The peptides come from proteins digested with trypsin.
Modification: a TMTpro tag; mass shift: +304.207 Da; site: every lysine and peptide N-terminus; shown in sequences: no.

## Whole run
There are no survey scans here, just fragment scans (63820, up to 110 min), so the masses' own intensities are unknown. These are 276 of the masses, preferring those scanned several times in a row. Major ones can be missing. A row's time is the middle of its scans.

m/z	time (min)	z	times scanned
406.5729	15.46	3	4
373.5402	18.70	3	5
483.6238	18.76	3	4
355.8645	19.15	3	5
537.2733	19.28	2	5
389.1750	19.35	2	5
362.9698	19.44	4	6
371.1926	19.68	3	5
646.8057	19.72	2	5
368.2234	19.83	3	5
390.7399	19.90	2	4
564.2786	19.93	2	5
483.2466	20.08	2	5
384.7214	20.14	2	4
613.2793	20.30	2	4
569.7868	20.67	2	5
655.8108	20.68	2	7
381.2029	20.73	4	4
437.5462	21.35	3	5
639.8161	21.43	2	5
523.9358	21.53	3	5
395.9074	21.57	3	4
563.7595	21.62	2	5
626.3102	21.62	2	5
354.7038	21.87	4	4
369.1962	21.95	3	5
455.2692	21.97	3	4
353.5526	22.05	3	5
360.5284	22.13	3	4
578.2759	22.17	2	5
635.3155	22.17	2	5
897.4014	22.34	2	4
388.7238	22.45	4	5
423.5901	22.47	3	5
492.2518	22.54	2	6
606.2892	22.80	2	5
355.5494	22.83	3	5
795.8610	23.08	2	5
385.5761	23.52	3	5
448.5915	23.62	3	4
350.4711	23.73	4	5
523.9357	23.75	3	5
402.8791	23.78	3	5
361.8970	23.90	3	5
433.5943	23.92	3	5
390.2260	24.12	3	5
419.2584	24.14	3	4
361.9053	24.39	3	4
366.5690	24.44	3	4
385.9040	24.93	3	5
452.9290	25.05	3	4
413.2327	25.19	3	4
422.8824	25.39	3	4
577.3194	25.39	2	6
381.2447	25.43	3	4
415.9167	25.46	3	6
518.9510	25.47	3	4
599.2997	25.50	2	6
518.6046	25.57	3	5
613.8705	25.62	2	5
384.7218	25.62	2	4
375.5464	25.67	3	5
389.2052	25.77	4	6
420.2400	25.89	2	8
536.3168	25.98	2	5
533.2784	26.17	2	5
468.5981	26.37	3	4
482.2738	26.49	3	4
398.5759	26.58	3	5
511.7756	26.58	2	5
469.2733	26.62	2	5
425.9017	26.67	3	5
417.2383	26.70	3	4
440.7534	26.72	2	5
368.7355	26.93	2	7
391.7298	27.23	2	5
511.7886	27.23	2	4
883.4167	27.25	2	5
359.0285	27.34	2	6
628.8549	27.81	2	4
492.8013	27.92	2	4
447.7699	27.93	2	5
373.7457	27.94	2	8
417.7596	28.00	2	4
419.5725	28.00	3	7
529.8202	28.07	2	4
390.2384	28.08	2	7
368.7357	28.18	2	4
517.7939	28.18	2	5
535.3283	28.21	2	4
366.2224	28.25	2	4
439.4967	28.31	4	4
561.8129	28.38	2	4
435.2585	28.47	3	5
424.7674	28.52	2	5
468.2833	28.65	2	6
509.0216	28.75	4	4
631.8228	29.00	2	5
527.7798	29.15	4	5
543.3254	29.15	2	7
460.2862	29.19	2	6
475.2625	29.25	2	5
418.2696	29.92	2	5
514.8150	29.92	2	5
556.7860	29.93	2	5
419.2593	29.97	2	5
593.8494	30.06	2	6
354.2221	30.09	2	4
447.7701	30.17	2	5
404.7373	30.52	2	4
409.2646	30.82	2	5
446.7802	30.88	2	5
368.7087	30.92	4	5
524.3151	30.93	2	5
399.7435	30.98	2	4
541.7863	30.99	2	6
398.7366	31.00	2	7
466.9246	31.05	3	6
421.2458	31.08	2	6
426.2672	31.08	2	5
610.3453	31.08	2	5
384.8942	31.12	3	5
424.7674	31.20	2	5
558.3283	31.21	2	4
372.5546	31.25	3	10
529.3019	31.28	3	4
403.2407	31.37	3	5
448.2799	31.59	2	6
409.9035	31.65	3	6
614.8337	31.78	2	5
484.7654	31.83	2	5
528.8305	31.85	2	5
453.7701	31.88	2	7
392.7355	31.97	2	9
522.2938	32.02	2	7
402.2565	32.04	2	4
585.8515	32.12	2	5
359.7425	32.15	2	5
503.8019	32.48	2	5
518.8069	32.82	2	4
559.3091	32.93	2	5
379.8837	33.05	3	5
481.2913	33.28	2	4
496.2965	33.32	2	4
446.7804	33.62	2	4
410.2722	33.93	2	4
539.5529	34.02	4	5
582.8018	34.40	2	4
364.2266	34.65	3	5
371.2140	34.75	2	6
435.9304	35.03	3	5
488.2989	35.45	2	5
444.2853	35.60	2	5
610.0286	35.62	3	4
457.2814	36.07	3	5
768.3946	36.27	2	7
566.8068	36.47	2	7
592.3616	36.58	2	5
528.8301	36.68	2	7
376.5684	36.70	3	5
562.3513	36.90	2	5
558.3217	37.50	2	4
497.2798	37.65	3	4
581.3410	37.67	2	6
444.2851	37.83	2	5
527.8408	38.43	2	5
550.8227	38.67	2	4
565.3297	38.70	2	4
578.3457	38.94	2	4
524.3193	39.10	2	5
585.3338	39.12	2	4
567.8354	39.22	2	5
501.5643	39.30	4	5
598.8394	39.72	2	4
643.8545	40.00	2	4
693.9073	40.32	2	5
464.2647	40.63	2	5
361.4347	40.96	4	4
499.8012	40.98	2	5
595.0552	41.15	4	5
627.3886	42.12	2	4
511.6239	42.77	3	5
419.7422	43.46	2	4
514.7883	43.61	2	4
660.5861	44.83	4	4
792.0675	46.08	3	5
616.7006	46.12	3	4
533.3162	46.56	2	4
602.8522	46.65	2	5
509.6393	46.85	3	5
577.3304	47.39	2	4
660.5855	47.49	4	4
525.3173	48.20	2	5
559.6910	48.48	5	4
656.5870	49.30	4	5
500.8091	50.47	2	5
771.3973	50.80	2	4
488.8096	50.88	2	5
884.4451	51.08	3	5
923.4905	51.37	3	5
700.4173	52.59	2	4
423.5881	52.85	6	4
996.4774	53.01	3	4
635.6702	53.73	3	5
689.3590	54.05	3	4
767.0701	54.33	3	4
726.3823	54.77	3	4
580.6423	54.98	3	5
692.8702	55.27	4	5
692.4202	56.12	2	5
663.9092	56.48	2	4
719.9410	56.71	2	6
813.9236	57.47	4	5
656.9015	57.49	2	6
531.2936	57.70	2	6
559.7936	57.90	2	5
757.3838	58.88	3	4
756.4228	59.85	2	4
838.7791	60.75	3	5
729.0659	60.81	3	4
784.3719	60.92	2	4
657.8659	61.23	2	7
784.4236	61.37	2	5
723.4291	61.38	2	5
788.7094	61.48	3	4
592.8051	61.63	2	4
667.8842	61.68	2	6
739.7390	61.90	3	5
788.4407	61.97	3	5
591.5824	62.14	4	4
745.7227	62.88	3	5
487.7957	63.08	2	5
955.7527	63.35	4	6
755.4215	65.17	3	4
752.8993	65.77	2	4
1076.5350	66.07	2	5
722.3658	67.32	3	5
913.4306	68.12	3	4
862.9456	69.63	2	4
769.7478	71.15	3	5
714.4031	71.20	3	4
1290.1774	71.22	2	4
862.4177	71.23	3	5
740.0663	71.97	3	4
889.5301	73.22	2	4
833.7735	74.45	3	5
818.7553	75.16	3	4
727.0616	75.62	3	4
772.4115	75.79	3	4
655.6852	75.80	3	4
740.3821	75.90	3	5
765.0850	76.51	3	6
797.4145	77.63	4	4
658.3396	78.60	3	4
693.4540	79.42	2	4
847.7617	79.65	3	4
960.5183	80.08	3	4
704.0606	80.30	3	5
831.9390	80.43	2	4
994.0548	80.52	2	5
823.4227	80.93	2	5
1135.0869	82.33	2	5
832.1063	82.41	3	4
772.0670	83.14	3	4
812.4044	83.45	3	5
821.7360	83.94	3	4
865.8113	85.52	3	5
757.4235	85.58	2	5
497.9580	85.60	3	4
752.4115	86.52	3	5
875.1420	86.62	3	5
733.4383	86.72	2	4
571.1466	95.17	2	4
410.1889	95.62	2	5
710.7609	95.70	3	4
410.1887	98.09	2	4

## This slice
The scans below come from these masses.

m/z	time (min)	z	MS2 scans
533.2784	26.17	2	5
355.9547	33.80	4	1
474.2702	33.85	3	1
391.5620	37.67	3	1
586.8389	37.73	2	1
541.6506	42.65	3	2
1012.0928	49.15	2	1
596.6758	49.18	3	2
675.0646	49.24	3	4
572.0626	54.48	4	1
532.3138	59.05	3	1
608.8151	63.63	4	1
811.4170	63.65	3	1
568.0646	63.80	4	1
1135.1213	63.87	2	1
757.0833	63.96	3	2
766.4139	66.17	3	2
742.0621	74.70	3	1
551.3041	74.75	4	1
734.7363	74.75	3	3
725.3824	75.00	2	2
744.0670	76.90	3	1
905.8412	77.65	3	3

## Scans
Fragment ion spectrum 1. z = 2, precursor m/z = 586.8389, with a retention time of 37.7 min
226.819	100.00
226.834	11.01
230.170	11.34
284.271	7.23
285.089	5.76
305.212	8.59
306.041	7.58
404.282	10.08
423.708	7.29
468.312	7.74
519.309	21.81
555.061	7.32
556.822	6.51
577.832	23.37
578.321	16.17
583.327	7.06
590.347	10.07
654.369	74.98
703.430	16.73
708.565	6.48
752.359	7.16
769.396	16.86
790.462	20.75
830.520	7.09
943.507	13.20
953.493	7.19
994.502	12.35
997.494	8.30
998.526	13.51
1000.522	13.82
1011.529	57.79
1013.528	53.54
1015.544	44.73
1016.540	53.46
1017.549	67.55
Ions assigned: {"y5": 583.327, "y6 +A": 654.369, "y7 +D": 769.396, "b1 +V": 404.282, "b2 +D": 519.309, "b3 +A": 590.347, "b4 +I": 703.430, "b5 +S": 790.462, "p-H2O^2": 577.832, "p-NH3^2": 578.321, "whole tag": 305.212}
Rank 1: VDAISHAR, 0.99

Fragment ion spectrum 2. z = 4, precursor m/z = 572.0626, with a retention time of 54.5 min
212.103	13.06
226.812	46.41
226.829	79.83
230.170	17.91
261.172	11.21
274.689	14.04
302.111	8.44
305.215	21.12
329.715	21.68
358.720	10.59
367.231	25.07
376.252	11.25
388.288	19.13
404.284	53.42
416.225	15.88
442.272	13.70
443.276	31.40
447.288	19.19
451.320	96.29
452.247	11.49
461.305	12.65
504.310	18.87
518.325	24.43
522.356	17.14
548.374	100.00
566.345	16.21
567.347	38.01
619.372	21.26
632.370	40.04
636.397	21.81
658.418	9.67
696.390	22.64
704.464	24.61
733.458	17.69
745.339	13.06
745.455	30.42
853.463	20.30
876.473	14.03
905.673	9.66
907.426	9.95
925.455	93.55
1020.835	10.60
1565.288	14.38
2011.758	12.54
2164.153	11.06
Ions assigned: {"y1 +K": 451.320, "y2 +A": 522.356, "y3 +N": 636.397, "y4 +P": 733.458, "y4^2": 367.231, "b1 +A": 376.252, "b2 +A": 447.288, "b3 +A": 518.325, "b4 +T": 619.372, "b6 +QE": 876.473, "y4-NH3^2": 358.720, "whole tag": 305.215}
Rank 1: AAATQEM[Oxidation]TLVDTPNAK, 0.99

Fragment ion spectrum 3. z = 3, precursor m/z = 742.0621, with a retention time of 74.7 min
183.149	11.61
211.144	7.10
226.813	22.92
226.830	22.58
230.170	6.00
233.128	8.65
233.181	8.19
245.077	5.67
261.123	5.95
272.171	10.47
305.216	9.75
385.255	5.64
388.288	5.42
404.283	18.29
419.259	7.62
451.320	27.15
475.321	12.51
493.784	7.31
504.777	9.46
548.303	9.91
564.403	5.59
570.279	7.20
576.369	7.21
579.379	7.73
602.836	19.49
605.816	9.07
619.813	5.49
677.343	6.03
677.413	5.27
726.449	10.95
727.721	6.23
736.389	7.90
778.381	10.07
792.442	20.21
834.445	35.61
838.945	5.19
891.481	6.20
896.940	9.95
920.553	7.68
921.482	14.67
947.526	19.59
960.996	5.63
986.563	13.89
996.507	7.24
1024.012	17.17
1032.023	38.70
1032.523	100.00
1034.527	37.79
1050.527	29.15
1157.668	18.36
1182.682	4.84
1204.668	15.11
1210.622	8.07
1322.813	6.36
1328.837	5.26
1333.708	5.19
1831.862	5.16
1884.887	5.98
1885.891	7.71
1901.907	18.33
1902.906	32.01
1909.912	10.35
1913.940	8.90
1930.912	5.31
Ions assigned: {"y1 +K": 451.320, "y2 +Q": 579.379, "y3 +F": 726.449, "y5 +PY": 986.563, "y5^2": 493.784, "y7 +PV": 1182.682, "y8 +E[Cation:Na]": 1333.708, "y11^2 +ETL": 838.945, "b1 +N": 419.259, "b2 +E": 548.303, "b3 +E": 677.343, "b4 +T": 778.381, "b5 +L": 891.481, "p-NH3^3": 736.389, "whole tag": 305.216}
Rank 1: NEETLEPVPYFQK with a sodium ion in place of a proton (+21.982 Da); the site is not settled, 0.90

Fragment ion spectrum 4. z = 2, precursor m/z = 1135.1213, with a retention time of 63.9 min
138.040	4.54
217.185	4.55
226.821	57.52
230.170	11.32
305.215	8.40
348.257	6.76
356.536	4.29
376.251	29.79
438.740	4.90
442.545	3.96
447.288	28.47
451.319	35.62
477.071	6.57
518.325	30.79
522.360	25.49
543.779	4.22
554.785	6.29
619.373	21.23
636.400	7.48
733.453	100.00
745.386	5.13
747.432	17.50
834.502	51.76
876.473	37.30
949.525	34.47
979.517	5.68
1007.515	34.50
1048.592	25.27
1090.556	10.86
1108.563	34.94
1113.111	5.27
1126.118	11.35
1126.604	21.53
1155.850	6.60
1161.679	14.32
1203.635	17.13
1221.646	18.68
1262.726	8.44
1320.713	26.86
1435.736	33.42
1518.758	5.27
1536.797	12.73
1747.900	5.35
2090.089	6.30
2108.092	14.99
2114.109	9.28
Compared with scan 2, the neutral mass is about 15.99 Da lighter. The peaks in common include scan 2's b2, b3, b4, b6, y1, y2, y3 and y4.
Ions assigned: {"y1 +K": 451.319, "y2 +A": 522.360, "y3 +N": 636.400, "y4 +P": 733.453, "y5 +T": 834.502, "y6 +D": 949.525, "y7 +V": 1048.592, "y8 +L": 1161.679, "y9 +T": 1262.726, "b1 +A": 376.251, "b2 +A": 447.288, "b3 +A": 518.325, "b4 +T": 619.373, "b5 +Q": 747.432, "b6 +E": 876.473, "b7 +M": 1007.515, "b8 +T": 1108.563, "b9 +L": 1221.646, "b10 +V": 1320.713, "b11 +D": 1435.736, "b12 +T": 1536.797, "b14 +PN": 1747.900, "b8-H2O": 1090.556, "b9-H2O": 1203.635, "a1": 348.257, "a7": 979.517, "p-H2O^2": 1126.118, "p-NH3^2": 1126.604, "whole tag": 305.215}
Rank 1: AAATQEMTLVDTPNAK, 0.99

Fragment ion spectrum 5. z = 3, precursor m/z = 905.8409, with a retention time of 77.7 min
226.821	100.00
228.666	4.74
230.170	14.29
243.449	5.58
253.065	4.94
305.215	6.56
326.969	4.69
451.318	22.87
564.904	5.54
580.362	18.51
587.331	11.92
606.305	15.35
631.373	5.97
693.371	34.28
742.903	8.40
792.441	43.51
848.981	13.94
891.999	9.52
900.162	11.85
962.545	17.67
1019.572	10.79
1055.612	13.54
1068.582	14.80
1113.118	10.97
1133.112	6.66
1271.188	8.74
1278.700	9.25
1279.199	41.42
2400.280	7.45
Ions assigned: {"y1 +K": 451.318, "y2 +E": 580.362, "y4 +PD": 792.441, "y6 +NL": 1019.572, "y16^2": 1055.612, "y17^2 +D": 1113.118, "b3 +GED": 606.305, "b8^2": 587.331, "b10^2 +PD": 693.371, "b11^2 +V": 742.903, "b13^2 +IV": 848.981, "b15^2 +NL": 962.545, "b17^2 +PD": 1068.582, "b18^2 +E": 1133.112, "p-NH3^3": 900.162, "whole tag": 305.215}
Rank 1: GEDGQILRPDVIVNLPDEK, 0.99

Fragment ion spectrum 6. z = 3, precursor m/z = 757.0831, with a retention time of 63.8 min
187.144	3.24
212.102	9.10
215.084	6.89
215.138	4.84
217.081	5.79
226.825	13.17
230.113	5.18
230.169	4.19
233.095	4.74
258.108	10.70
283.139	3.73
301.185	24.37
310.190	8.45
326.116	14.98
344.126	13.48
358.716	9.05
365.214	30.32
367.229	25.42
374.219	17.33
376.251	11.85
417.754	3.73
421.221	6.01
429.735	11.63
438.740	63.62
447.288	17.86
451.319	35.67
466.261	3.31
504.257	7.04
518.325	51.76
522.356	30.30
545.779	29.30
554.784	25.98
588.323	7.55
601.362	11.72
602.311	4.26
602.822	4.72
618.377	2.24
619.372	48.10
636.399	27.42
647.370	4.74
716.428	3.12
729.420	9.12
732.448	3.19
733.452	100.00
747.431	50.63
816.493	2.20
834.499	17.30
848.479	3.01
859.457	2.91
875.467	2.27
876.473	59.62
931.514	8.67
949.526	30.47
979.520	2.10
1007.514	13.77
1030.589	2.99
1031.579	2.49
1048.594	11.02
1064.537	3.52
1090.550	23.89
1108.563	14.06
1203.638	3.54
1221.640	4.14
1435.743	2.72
The same neutral mass as scan 4, at another charge and at about the same time. Shared peaks include that scan's b11, y1, y2, y3, y4, y5, y6 and y7.
Ions assigned: {"y1 +K": 451.319, "y2 +A": 522.356, "y3 +N": 636.399, "y4 +P": 733.452, "y4^2": 367.229, "y5 +T": 834.499, "y5^2": 417.754, "y6 +D": 949.526, "y7 +V": 1048.594, "b1 +A": 376.251, "b2 +A": 447.288, "b3 +A": 518.325, "b4 +T": 619.372, "b5 +Q": 747.431, "b6 +E": 876.473, "b7 +M": 1007.514, "b8 +T": 1108.563, "b9 +L": 1221.640, "b11 +VD": 1435.743, "y3-NH3^2": 310.190, "y4-NH3": 716.428, "y4-NH3^2": 358.716, "y5-H2O": 816.493, "y6-H2O": 931.514, "y6-H2O^2": 466.261, "y7-H2O": 1030.589, "b4-H2O": 601.362, "b5-H2O": 729.420, "b8-H2O": 1090.550, "b9-H2O": 1203.638, "a6": 848.479, "a7": 979.520, "int TL-CO": 187.144, "int PN": 212.102, "int MT-H2O": 215.084, "int TL": 215.138, "int DT": 217.081, "int TQ": 230.113, "int MT": 233.095, "int QE": 258.108, "int PNA": 283.139}
Rank 1: AAATQEMTLVDTPNAK, 0.99

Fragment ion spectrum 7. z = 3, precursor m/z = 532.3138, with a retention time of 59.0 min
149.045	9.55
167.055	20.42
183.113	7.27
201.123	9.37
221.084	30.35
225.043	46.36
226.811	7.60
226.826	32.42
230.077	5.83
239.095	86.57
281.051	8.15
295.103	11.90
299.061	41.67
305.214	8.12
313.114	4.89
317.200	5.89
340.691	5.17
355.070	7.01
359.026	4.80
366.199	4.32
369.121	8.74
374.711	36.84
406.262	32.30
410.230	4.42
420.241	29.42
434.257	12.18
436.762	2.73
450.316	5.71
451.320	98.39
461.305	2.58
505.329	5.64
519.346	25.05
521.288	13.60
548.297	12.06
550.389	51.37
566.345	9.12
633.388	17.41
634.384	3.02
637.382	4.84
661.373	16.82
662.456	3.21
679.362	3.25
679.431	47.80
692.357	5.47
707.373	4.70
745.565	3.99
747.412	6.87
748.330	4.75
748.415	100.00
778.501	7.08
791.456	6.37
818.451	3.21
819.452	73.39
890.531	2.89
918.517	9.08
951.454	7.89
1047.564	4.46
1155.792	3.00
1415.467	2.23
Ions assigned: {"y1 +K": 451.320, "b1 +E": 434.257, "b2 +N": 548.297, "b4 +TV": 748.415, "b5 +A": 819.452, "b7 +DL": 1047.564, "a1": 406.262, "a5": 791.456, "whole tag": 305.214}
Rank 1: ENTVADLPK, 0.95
Likely interfering peptide: TLNDAVEVK, 3+, precursor 532.99. Ions: b2 519.346, y2 550.389, b3 633.388, y3 679.431, y4 778.501, b6 918.517

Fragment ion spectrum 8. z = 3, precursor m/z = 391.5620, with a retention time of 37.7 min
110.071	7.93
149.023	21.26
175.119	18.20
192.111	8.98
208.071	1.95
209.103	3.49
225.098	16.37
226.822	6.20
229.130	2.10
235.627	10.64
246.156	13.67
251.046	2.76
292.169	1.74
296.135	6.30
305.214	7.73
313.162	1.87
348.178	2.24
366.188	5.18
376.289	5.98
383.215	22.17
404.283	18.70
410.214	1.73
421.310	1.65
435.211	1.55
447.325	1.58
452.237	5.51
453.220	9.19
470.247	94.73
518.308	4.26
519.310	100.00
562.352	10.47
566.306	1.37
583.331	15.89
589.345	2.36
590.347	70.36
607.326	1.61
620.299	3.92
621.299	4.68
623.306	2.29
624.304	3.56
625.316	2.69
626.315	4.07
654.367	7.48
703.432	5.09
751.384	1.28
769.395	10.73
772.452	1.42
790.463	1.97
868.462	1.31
The same neutral mass as scan 1, at another charge and at about the same time. Recurring here: scan 1's b1, b2, b3, b4, b5, y5, y6 and y7.
Ions assigned: {"y1 +R": 175.119, "y2 +A": 246.156, "y3 +H": 383.215, "y3^2": 192.111, "y4 +S": 470.247, "y4^2": 235.627, "y5 +I": 583.331, "y5^2": 292.169, "y6 +A": 654.367, "y7 +D": 769.395, "b1 +V": 404.283, "b2 +D": 519.310, "b3 +A": 590.347, "b4 +I": 703.432, "b5 +S": 790.463, "y2-NH3": 229.130, "y3-NH3": 366.188, "y4-H2O": 452.237, "y4-NH3": 453.220, "y5-NH3": 566.306, "y7-H2O": 751.384, "b5-H2O": 772.452, "a1": 376.289, "a3": 562.352, "int HA": 209.103, "int SH": 225.098, "int SHA": 296.135, "imm H": 110.071, "whole tag": 305.214}
Rank 1: VDAISHAR, 0.99

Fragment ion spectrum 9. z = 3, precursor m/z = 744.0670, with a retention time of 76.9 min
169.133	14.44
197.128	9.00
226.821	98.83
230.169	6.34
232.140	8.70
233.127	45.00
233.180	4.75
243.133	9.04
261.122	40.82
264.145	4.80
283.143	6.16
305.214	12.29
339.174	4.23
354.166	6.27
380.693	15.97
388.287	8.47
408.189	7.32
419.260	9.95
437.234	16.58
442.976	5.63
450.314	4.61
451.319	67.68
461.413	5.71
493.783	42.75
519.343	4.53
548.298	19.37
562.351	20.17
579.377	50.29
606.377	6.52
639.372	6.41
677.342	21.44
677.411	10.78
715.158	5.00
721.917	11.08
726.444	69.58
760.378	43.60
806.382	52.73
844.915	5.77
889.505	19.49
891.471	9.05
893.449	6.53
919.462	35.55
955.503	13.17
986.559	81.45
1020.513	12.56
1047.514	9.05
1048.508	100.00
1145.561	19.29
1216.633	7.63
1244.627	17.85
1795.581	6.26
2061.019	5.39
Relative to scan 3, this peptide measures about 6.01 Da heavier. Shared peaks include that scan's b1, b2, b3, y1, y2, y3, y5 and y5^2.
Ions assigned: {"y1 +K": 451.319, "y2 +Q": 579.377, "y3 +F": 726.444, "y4 +Y": 889.505, "y5 +P": 986.559, "y5^2": 493.783, "b1 +N": 419.260, "b2 +E": 548.298, "b3 +E": 677.342, "b4 +T[Formyl]": 806.382, "b5 +L": 919.462, "b6 +E": 1048.508, "b7 +P": 1145.561, "b8 +V": 1244.627, "y2-NH3": 562.351, "a5": 891.471, "a6": 1020.513, "a8": 1216.633, "int PV-CO": 169.133, "int PV": 197.128, "int PY-CO": 233.127, "int T[Formyl]L": 243.133, "int PY": 261.122, "int PYF": 408.189, "whole tag": 305.214}
Rank 1: NEET[Formyl]LEPVPYFQK, 0.90

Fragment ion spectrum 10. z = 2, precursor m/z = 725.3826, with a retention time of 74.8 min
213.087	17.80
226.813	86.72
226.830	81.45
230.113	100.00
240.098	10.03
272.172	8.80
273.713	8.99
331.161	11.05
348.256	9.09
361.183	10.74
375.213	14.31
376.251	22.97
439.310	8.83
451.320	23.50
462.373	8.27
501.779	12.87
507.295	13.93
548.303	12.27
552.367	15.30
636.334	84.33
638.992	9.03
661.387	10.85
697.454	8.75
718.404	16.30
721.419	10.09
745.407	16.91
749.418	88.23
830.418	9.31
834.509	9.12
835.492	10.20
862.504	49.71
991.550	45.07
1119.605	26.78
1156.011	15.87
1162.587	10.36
Ions assigned: {"y2 +PN": 230.113, "y3 +T": 331.161, "b1 +A": 376.251, "b2 +M": 507.295, "b3 +E": 636.334, "b4 +L": 749.418, "b5 +L": 862.504, "b6 +E": 991.550, "b7 +Q": 1119.605, "y2-NH3": 213.087, "a1": 348.256, "a4": 721.419, "a5": 834.509}
Rank 1: AMELLEQTPN, 0.99

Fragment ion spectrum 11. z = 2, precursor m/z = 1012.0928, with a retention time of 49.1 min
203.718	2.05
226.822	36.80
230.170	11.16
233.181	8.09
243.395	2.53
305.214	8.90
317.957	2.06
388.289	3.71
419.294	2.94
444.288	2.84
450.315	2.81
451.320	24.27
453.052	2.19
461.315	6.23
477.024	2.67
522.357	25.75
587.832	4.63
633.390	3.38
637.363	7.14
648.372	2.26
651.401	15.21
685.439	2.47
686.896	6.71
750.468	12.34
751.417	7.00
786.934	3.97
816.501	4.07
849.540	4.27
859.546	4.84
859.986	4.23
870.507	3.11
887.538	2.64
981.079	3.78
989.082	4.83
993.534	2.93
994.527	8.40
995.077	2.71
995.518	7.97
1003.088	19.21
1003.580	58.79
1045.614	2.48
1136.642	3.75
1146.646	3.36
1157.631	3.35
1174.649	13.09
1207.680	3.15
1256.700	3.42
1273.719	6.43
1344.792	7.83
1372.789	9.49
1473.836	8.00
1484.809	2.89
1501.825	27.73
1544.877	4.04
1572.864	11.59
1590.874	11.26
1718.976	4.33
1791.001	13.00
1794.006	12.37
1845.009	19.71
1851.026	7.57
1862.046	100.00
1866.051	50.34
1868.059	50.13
Ions assigned: {"y1 +K": 451.320, "y2 +A": 522.357, "y3 +E": 651.401, "y4 +V": 750.468, "y5 +V": 849.540, "y8 +GTE": 1136.642, "y9 +A": 1207.680, "b1 +R": 461.315, "b4 +IQN": 816.501, "b5 +A": 887.538, "b7 +GT": 1045.614, "b8 +E": 1174.649, "b8^2": 587.832, "b9 +V": 1273.719, "b9^2": 637.363, "b10 +V": 1372.789, "b10^2": 686.896, "b11 +E": 1501.825, "b11^2": 751.417, "b12 +A": 1572.864, "b12^2": 786.934, "y3-H2O": 633.390, "b3-NH3": 685.439, "b5-NH3": 870.507, "b8-NH3": 1157.631, "b9-NH3": 1256.700, "b11-NH3": 1484.809, "a5": 859.546, "a10": 1344.792, "a11": 1473.836, "a12": 1544.877, "p-H2O^2": 1003.088, "p-NH3^2": 1003.580, "whole tag": 305.214}
Rank 1: RIQNAGTEVVEAK, 0.99

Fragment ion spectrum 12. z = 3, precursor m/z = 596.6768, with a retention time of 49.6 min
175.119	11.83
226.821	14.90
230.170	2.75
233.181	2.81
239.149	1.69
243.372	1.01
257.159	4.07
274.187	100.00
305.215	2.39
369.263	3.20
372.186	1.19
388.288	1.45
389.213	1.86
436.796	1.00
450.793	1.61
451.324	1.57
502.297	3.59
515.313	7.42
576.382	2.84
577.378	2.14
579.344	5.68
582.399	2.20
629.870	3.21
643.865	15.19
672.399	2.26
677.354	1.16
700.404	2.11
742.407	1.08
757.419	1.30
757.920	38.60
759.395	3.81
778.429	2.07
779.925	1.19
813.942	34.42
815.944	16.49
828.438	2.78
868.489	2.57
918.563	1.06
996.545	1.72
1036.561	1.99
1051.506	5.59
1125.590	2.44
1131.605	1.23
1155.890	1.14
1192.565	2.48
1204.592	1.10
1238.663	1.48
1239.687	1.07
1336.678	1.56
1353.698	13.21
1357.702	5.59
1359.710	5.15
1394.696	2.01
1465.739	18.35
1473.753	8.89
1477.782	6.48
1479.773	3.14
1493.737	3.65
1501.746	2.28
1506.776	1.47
Ions assigned: {"y1 +R": 175.119, "y2 +V": 274.187, "y3 +D": 389.213, "y4 +I": 502.297, "y6 +QE": 759.395, "y8 +YE": 1051.506, "b1^2 +K": 369.263, "b2^2 +Y": 450.793, "b3^2 +E": 515.313, "b4^2 +Q": 579.344, "b5^2 +E": 643.865, "b6^2 +I": 700.404, "b7^2 +D": 757.920, "y2-NH3": 257.159, "y3-NH3": 372.186, "whole tag": 305.215}
Rank 1: KYEQEIDVR, 0.99

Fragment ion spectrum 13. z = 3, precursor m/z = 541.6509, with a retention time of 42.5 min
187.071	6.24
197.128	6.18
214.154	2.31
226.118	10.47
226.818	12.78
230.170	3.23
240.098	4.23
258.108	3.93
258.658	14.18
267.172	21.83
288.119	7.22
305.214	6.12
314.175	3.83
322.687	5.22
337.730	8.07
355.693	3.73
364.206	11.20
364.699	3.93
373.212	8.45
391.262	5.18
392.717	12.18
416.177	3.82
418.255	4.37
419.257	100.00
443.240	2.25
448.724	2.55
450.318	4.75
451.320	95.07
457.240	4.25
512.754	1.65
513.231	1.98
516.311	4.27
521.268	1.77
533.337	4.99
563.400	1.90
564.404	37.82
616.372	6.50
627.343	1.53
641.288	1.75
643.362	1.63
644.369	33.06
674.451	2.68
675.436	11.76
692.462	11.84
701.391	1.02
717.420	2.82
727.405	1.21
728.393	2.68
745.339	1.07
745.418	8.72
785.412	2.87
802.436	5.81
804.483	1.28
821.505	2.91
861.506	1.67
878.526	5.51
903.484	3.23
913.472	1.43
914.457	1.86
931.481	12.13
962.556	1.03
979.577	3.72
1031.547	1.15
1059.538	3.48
Ions assigned: {"y1 +K": 451.320, "y2 +I": 564.404, "y3 +Q": 692.462, "y4 +E": 821.505, "y5 +G": 878.526, "y6 +T": 979.577, "b1 +N": 419.257, "b2 +P": 516.311, "b3 +Q": 644.369, "b4 +T": 745.418, "b5 +G": 802.436, "b6 +E": 931.481, "b7 +Q": 1059.538, "y3-H2O": 674.451, "y3-NH3": 675.436, "y4-NH3": 804.483, "y5-NH3": 861.506, "y6-NH3": 962.556, "b3-NH3": 627.343, "b4-H2O": 727.405, "b4-NH3": 728.393, "b5-NH3": 785.412, "b6-H2O": 913.472, "b6-NH3": 914.457, "a1": 391.262, "a3": 616.372, "a4": 717.420, "a6": 903.484, "a7": 1031.547, "int GE": 187.071, "int PQ": 226.118, "int EQ-H2O": 240.098, "int EQ": 258.108, "int TGE": 288.119, "int QTGE": 416.177, "int PQTGE": 513.231, "int PQTGEQ": 641.288, "whole tag": 305.214}
Rank 1: NPQTGEQIK, 0.99

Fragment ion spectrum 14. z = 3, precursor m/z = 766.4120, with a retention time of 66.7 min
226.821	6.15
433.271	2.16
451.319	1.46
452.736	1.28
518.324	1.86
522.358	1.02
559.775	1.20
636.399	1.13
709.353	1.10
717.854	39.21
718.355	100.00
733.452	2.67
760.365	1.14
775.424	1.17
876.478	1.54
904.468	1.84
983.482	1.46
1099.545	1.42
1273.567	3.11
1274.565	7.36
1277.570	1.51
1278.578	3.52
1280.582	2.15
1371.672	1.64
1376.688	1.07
Ions assigned: {"y1 +K": 451.319, "y2 +A": 522.358, "y3 +N": 636.399, "y4 +P": 733.452, "b3 +AAA": 518.324, "b5 +T[Formyl]Q": 775.424, "b6 +E": 904.468, "a6": 876.478}
Rank 1: AAAT[Formyl]QEMTLVDTPNAK, 0.40

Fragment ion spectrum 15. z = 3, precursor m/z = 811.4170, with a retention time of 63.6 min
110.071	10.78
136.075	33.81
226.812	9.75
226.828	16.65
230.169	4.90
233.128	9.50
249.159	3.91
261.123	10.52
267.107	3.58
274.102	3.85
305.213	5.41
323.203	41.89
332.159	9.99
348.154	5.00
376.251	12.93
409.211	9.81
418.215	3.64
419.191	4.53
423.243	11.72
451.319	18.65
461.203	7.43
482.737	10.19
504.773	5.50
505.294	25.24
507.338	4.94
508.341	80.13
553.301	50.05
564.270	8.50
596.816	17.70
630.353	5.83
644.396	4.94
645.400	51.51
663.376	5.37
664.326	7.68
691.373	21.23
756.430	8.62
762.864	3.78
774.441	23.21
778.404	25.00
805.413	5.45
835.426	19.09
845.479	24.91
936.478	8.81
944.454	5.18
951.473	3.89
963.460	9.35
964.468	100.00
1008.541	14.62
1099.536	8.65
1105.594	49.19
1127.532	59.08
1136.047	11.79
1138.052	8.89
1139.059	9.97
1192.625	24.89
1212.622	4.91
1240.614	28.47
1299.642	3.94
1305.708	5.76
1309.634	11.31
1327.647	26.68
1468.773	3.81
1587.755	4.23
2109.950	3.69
Ions assigned: {"y1 +K": 451.319, "y2 +G": 508.341, "y3 +H": 645.400, "y3^2": 323.203, "y4 +E": 774.441, "y5 +A": 845.479, "y5^2": 423.243, "y6 +Y": 1008.541, "y6^2": 504.773, "y7 +P": 1105.594, "y7^2": 553.301, "y8 +S": 1192.625, "y8^2": 596.816, "y9 +I": 1305.708, "y10 +Y": 1468.773, "b1 +A": 376.251, "b2 +E": 505.294, "b3 +W": 691.373, "b4 +S": 778.404, "b5 +G": 835.426, "b6 +E": 964.468, "b7 +Y": 1127.532, "b8 +I": 1240.614, "b9 +S": 1327.647, "b11 +PY": 1587.755, "y4-H2O": 756.430, "b9-H2O": 1309.634, "a3": 663.376, "a6": 936.478, "a7": 1099.536, "a8": 1212.622, "p-H2O^3": 805.413, "int PY-CO": 233.128, "int PY": 261.123, "int EH": 267.107, "int SGE": 274.102, "int PYA": 332.159, "int SPY": 348.154, "int SPYA": 419.191, "int PYAE": 461.203, "imm H": 110.071, "imm Y": 136.075, "whole tag": 305.213}
Rank 1: AEWSGEYISPYAEHGK, 0.99

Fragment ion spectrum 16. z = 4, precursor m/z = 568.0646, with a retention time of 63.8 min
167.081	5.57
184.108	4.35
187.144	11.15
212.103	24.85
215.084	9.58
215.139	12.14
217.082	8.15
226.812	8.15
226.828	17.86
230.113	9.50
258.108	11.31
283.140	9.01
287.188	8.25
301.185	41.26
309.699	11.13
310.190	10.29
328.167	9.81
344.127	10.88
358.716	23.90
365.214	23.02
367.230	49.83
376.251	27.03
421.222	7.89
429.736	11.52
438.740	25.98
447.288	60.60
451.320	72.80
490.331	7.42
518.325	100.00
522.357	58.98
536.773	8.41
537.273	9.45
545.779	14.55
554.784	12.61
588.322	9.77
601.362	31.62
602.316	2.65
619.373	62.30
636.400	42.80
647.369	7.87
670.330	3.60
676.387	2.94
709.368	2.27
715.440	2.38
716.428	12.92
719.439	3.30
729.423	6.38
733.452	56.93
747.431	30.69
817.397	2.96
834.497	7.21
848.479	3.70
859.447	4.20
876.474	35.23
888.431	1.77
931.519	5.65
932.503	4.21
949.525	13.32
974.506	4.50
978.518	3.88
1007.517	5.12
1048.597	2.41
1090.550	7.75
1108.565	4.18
The same neutral mass as scan 4, at another charge and at about the same time. The peaks in common include scan 4's b8, y1, y2, y3, y4, y5, y6 and y7.
Ions assigned: {"y1 +K": 451.320, "y2 +A": 522.357, "y3 +N": 636.400, "y4 +P": 733.452, "y4^2": 367.230, "y5 +T": 834.497, "y6 +D": 949.525, "y7 +V": 1048.597, "b1 +A": 376.251, "b2 +A": 447.288, "b3 +A": 518.325, "b4 +T": 619.373, "b5 +Q": 747.431, "b6 +E": 876.474, "b7 +M": 1007.517, "b8 +T": 1108.565, "y3-NH3^2": 310.190, "y4-H2O": 715.440, "y4-NH3": 716.428, "y4-NH3^2": 358.716, "y6-H2O": 931.519, "y6-NH3": 932.503, "b4-H2O": 601.362, "b5-H2O": 729.423, "b6-NH3": 859.447, "b8-H2O": 1090.550, "a3": 490.331, "a5": 719.439, "a6": 848.479, "int PN-CO": 184.108, "int TL-CO": 187.144, "int PN": 212.103, "int TL": 215.139, "int DT": 217.082, "int TQ": 230.113, "int QE": 258.108, "int PNA": 283.140}
Rank 1: AAATQEMTLVDTPNAK, 0.99

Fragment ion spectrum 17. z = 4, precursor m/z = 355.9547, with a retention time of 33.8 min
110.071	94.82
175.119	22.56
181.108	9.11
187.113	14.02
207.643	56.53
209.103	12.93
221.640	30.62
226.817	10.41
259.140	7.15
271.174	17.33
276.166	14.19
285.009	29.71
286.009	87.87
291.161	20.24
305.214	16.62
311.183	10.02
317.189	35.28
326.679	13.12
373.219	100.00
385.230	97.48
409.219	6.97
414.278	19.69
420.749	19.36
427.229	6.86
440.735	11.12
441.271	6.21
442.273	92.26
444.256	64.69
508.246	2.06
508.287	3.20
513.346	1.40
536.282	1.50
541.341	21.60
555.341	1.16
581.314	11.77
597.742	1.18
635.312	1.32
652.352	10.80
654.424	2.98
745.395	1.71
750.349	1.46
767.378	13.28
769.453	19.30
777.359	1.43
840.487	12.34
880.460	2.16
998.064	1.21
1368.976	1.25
Ions assigned: {"y1 +R": 175.119, "y2 +T": 276.166, "y3 +P": 373.219, "y3^2": 187.113, "y4 +A": 444.256, "y5 +H": 581.314, "y5^2": 291.161, "y6 +A": 652.352, "y6^2": 326.679, "y7 +D": 767.378, "y8 +L": 880.460, "y8^2": 440.735, "b1 +H": 442.273, "b1^2": 221.640, "b2 +V": 541.341, "b2^2": 271.174, "b3 +L": 654.424, "b4 +D": 769.453, "b4^2": 385.230, "b5 +A": 840.487, "b5^2": 420.749, "y2-NH3": 259.140, "y4-NH3": 427.229, "y7-NH3": 750.349, "a1": 414.278, "a2": 513.346, "int AH-CO": 181.108, "int AH": 209.103, "imm H": 110.071, "whole tag": 305.214}
Rank 1: HVLDAHAPTR, 0.99

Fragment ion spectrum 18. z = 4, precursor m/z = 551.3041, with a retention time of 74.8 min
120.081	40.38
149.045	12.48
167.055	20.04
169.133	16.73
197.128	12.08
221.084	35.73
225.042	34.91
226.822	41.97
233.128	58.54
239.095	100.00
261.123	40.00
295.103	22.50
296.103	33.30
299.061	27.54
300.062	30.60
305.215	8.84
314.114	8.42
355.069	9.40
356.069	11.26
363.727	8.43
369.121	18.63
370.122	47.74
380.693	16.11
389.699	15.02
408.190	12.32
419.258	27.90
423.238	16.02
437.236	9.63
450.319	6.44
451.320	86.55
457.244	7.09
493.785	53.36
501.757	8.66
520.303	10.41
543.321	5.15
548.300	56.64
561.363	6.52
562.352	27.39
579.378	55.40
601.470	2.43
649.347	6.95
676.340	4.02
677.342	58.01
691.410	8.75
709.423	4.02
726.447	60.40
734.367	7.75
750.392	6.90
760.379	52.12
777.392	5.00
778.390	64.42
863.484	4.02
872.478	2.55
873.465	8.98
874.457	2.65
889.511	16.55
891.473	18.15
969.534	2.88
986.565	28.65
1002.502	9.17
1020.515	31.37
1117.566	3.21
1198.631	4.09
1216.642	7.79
Relative to scan 3, the neutral mass is about 21.98 Da lighter. Recurring here: that scan's b3, b4, b5, y1, y2, y3, y5 and y5^2.
Ions assigned: {"y1 +K": 451.320, "y2 +Q": 579.378, "y3 +F": 726.447, "y3^2": 363.727, "y4 +Y": 889.511, "y5 +P": 986.565, "y5^2": 493.785, "y6^2 +V": 543.321, "b1 +N": 419.258, "b2 +E": 548.300, "b3 +E": 677.342, "b4 +T": 778.390, "b5 +L": 891.473, "b6 +E": 1020.515, "b7 +P": 1117.566, "b8 +V": 1216.642, "y2-NH3": 562.352, "y3-NH3": 709.423, "y4-NH3": 872.478, "y5-NH3": 969.534, "b4-H2O": 760.379, "b5-H2O": 873.465, "b6-H2O": 1002.502, "b8-H2O": 1198.631, "a2": 520.303, "a3": 649.347, "a4": 750.392, "a5": 863.484, "int PV-CO": 169.133, "int PV": 197.128, "int PY-CO": 233.128, "int PY": 261.123, "int PYF": 408.190, "int PVPY": 457.244, "imm F": 120.081, "whole tag": 305.215}
Rank 1: NEETLEPVPYFQK, 0.99

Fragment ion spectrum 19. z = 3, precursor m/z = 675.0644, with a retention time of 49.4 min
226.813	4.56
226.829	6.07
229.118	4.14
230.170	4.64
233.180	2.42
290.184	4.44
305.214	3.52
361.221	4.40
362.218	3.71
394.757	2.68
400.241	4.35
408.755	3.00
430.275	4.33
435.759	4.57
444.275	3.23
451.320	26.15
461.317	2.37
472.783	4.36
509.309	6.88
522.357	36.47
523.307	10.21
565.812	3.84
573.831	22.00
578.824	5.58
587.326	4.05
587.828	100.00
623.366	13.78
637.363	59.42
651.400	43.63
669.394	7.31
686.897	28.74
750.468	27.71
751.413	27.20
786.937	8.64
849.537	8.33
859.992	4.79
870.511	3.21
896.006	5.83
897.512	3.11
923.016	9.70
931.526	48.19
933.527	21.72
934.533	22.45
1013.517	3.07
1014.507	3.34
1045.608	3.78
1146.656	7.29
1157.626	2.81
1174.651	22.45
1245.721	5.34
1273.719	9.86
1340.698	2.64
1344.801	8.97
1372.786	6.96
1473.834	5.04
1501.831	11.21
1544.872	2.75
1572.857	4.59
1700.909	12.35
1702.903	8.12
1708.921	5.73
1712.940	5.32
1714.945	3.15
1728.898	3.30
Same neutral mass as scan 11, in a different charge state and at about the same time. Shared peaks include that scan's b11^2, b12, b12^2, y1, y2, y3, y4 and y5.
Ions assigned: {"y1 +K": 451.320, "y2 +A": 522.357, "y3 +E": 651.400, "y4 +V": 750.468, "y5 +V": 849.537, "b1 +R": 461.317, "b4^2 +IQN": 408.755, "b5^2 +A": 444.275, "b6^2 +G": 472.783, "b7 +T": 1045.608, "b7^2": 523.307, "b8 +E": 1174.651, "b8^2": 587.828, "b9 +V": 1273.719, "b9^2": 637.363, "b10 +V": 1372.786, "b10^2": 686.897, "b11 +E": 1501.831, "b11^2": 751.413, "b12 +A": 1572.857, "b12^2": 786.937, "y12-H2O": 1544.872, "b4-NH3^2": 400.241, "b5-NH3": 870.511, "b5-NH3^2": 435.759, "b8-NH3": 1157.626, "b8-H2O^2": 578.824, "a8": 1146.656, "a9": 1245.721, "a10": 1344.801, "a11": 1473.834, "p-NH3^3": 669.394, "int EV": 229.118, "whole tag": 305.214}
Rank 1: RIQNAGTEVVEAK, 0.99

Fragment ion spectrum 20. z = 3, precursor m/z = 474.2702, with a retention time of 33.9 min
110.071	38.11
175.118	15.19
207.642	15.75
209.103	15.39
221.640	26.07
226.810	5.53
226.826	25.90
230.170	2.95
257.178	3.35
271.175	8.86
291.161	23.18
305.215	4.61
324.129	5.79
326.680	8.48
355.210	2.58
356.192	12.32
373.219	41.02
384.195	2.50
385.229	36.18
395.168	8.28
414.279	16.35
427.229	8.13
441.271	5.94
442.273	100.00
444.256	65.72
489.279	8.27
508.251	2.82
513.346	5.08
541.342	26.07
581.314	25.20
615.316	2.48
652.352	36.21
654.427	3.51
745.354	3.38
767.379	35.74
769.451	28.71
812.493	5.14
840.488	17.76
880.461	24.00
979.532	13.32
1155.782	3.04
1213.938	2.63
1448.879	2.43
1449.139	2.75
Same neutral mass as scan 17, at another charge and at about the same time. The peaks in common include scan 17's y3, y4, y5, y5^2, y6, y6^2, y7 and y8.
Ions assigned: {"y1 +R": 175.118, "y3 +PT": 373.219, "y4 +A": 444.256, "y5 +H": 581.314, "y5^2": 291.161, "y6 +A": 652.352, "y6^2": 326.680, "y7 +D": 767.379, "y7^2": 384.195, "y8 +L": 880.461, "y9 +V": 979.532, "b1 +H": 442.273, "b1^2": 221.640, "b2 +V": 541.342, "b2^2": 271.175, "b3 +L": 654.427, "b4 +D": 769.451, "b4^2": 385.229, "b5 +A": 840.488, "b6^2 +H": 489.279, "y3-H2O": 355.210, "y3-NH3": 356.192, "y4-NH3": 427.229, "a1": 414.279, "a2": 513.346, "a5": 812.493, "int AH": 209.103, "int DAH": 324.129, "int DAHA": 395.168, "imm H": 110.071, "whole tag": 305.215}
Rank 1: HVLDAHAPTR, 0.99

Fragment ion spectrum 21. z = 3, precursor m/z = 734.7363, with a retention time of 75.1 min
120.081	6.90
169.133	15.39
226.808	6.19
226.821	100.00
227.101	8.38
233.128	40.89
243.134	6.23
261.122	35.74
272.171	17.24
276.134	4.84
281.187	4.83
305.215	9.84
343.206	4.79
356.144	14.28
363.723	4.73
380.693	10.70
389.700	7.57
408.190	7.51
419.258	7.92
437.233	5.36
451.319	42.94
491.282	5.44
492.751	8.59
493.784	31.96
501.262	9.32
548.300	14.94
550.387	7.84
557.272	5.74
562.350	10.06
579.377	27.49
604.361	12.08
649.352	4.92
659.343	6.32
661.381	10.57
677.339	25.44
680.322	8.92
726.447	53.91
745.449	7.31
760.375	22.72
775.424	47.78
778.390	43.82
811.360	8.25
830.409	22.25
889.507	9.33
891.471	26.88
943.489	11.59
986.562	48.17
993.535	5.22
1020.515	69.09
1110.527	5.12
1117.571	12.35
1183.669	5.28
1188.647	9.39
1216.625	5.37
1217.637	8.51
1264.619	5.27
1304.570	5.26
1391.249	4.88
The same neutral mass as scan 18, in a different charge state and at about the same time. Recurring here: scan 18's b8, y1, y2, y3, y3^2, y4, y5 and y5^2.
Ions assigned: {"y1 +K": 451.319, "y2 +Q": 579.377, "y3 +F": 726.447, "y3^2": 363.723, "y4 +Y": 889.507, "y5 +P": 986.562, "y5^2": 493.784, "b1 +N": 419.258, "b2 +E": 548.300, "b3 +E": 677.339, "b4 +T": 778.390, "b5 +L": 891.471, "b6 +E": 1020.515, "b7 +P": 1117.571, "b8 +V": 1216.625, "y2-NH3": 562.350, "b4-H2O": 760.375, "a3": 649.352, "a8": 1188.647, "int EP": 227.101, "int PY-CO": 233.128, "int LE": 243.134, "int PY": 261.122, "int FQ": 276.134, "int PYF": 408.190, "imm F": 120.081, "whole tag": 305.215}
Rank 1: NEETLEPVPYFQK, 0.99

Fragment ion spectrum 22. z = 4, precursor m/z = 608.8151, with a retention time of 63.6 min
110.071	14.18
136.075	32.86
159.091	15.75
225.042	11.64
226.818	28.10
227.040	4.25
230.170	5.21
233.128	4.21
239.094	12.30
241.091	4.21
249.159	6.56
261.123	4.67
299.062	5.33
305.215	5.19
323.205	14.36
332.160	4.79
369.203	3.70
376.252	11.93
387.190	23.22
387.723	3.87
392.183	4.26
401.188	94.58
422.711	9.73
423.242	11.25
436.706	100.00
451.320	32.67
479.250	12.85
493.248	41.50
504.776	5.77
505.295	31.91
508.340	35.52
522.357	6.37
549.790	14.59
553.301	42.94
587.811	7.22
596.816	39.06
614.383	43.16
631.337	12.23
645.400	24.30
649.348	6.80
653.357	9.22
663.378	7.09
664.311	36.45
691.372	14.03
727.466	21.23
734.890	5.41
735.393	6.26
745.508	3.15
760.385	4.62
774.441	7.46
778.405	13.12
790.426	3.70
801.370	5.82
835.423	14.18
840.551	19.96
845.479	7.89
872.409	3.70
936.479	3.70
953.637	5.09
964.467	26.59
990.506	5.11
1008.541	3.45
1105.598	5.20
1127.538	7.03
Same neutral mass as scan 15, at another charge and at about the same time. The peaks in common include that scan's y4, y5, y5^2, y6, y6^2, y7, y7^2 and y8^2.
Ions assigned: {"y1 +K": 451.320, "y2 +G": 508.340, "y3 +H": 645.400, "y3^2": 323.205, "y4 +E": 774.441, "y4^2": 387.723, "y5 +A": 845.479, "y5^2": 423.242, "y6 +Y": 1008.541, "y6^2": 504.776, "y7 +P": 1105.598, "y7^2": 553.301, "y7^3": 369.203, "y8^2 +S": 596.816, "y9^2 +I": 653.357, "y10^2 +Y": 734.890, "b1 +A": 376.252, "b2 +E": 505.295, "b3 +W": 691.372, "b4 +S": 778.405, "b5 +G": 835.423, "b6 +E": 964.467, "b7 +Y": 1127.538, "y8-H2O^2": 587.811, "b4-H2O": 760.385, "a3": 663.378, "a6": 936.479, "int PY-CO": 233.128, "int PY": 261.123, "int PYA": 332.160, "imm H": 110.071, "imm Y": 136.075, "imm W": 159.091, "whole tag": 305.215, "y10^2 13C": 735.393}
Rank 1: AEWSGEYISPYAEHGK, 0.99

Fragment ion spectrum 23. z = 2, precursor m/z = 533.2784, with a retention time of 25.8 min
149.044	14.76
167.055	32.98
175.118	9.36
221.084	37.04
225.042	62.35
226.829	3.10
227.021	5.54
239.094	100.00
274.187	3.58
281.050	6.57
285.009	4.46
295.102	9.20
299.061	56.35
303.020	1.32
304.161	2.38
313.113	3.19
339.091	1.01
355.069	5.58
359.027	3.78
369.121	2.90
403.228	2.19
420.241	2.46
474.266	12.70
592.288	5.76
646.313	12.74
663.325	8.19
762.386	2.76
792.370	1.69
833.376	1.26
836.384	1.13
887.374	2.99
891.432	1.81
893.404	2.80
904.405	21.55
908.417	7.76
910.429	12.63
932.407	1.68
Ions assigned: {"y1 +R": 175.118, "y2 +E": 304.161, "y3 +V": 403.228, "y4 +A": 474.266, "y6 +GD": 646.313, "b1 +D": 420.241, "b3 +GD": 592.288, "b4 +A": 663.325, "b5 +V": 762.386, "b6 +E": 891.432}
Rank 1: DGDAVER, 0.90

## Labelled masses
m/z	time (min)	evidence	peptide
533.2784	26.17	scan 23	DGDAVER
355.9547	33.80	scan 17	HVLDAHAPTR
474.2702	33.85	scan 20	HVLDAHAPTR
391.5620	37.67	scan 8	VDAISHAR
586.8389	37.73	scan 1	VDAISHAR
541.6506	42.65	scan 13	NPQTGEQIK
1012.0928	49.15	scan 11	RIQNAGTEVVEAK
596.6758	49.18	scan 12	KYEQEIDVR
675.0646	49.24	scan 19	RIQNAGTEVVEAK
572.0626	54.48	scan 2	AAATQEM[Oxidation]TLVDTPNAK
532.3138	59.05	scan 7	ENTVADLPK
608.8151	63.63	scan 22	AEWSGEYISPYAEHGK
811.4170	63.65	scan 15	AEWSGEYISPYAEHGK
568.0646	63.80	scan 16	AAATQEMTLVDTPNAK
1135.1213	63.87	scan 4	AAATQEMTLVDTPNAK
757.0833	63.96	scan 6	AAATQEMTLVDTPNAK
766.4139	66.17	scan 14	AAAT[Formyl]QEMTLVDTPNAK (only a guess)
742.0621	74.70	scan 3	NEETLEPVPYFQK, carrying a sodium ion in place of a proton (+21.982 Da) at an undetermined site
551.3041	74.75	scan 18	NEETLEPVPYFQK
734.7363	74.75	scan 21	NEETLEPVPYFQK
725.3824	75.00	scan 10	AMELLEQTPN
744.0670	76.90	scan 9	NEET[Formyl]LEPVPYFQK
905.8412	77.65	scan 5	GEDGQILRPDVIVNLPDEK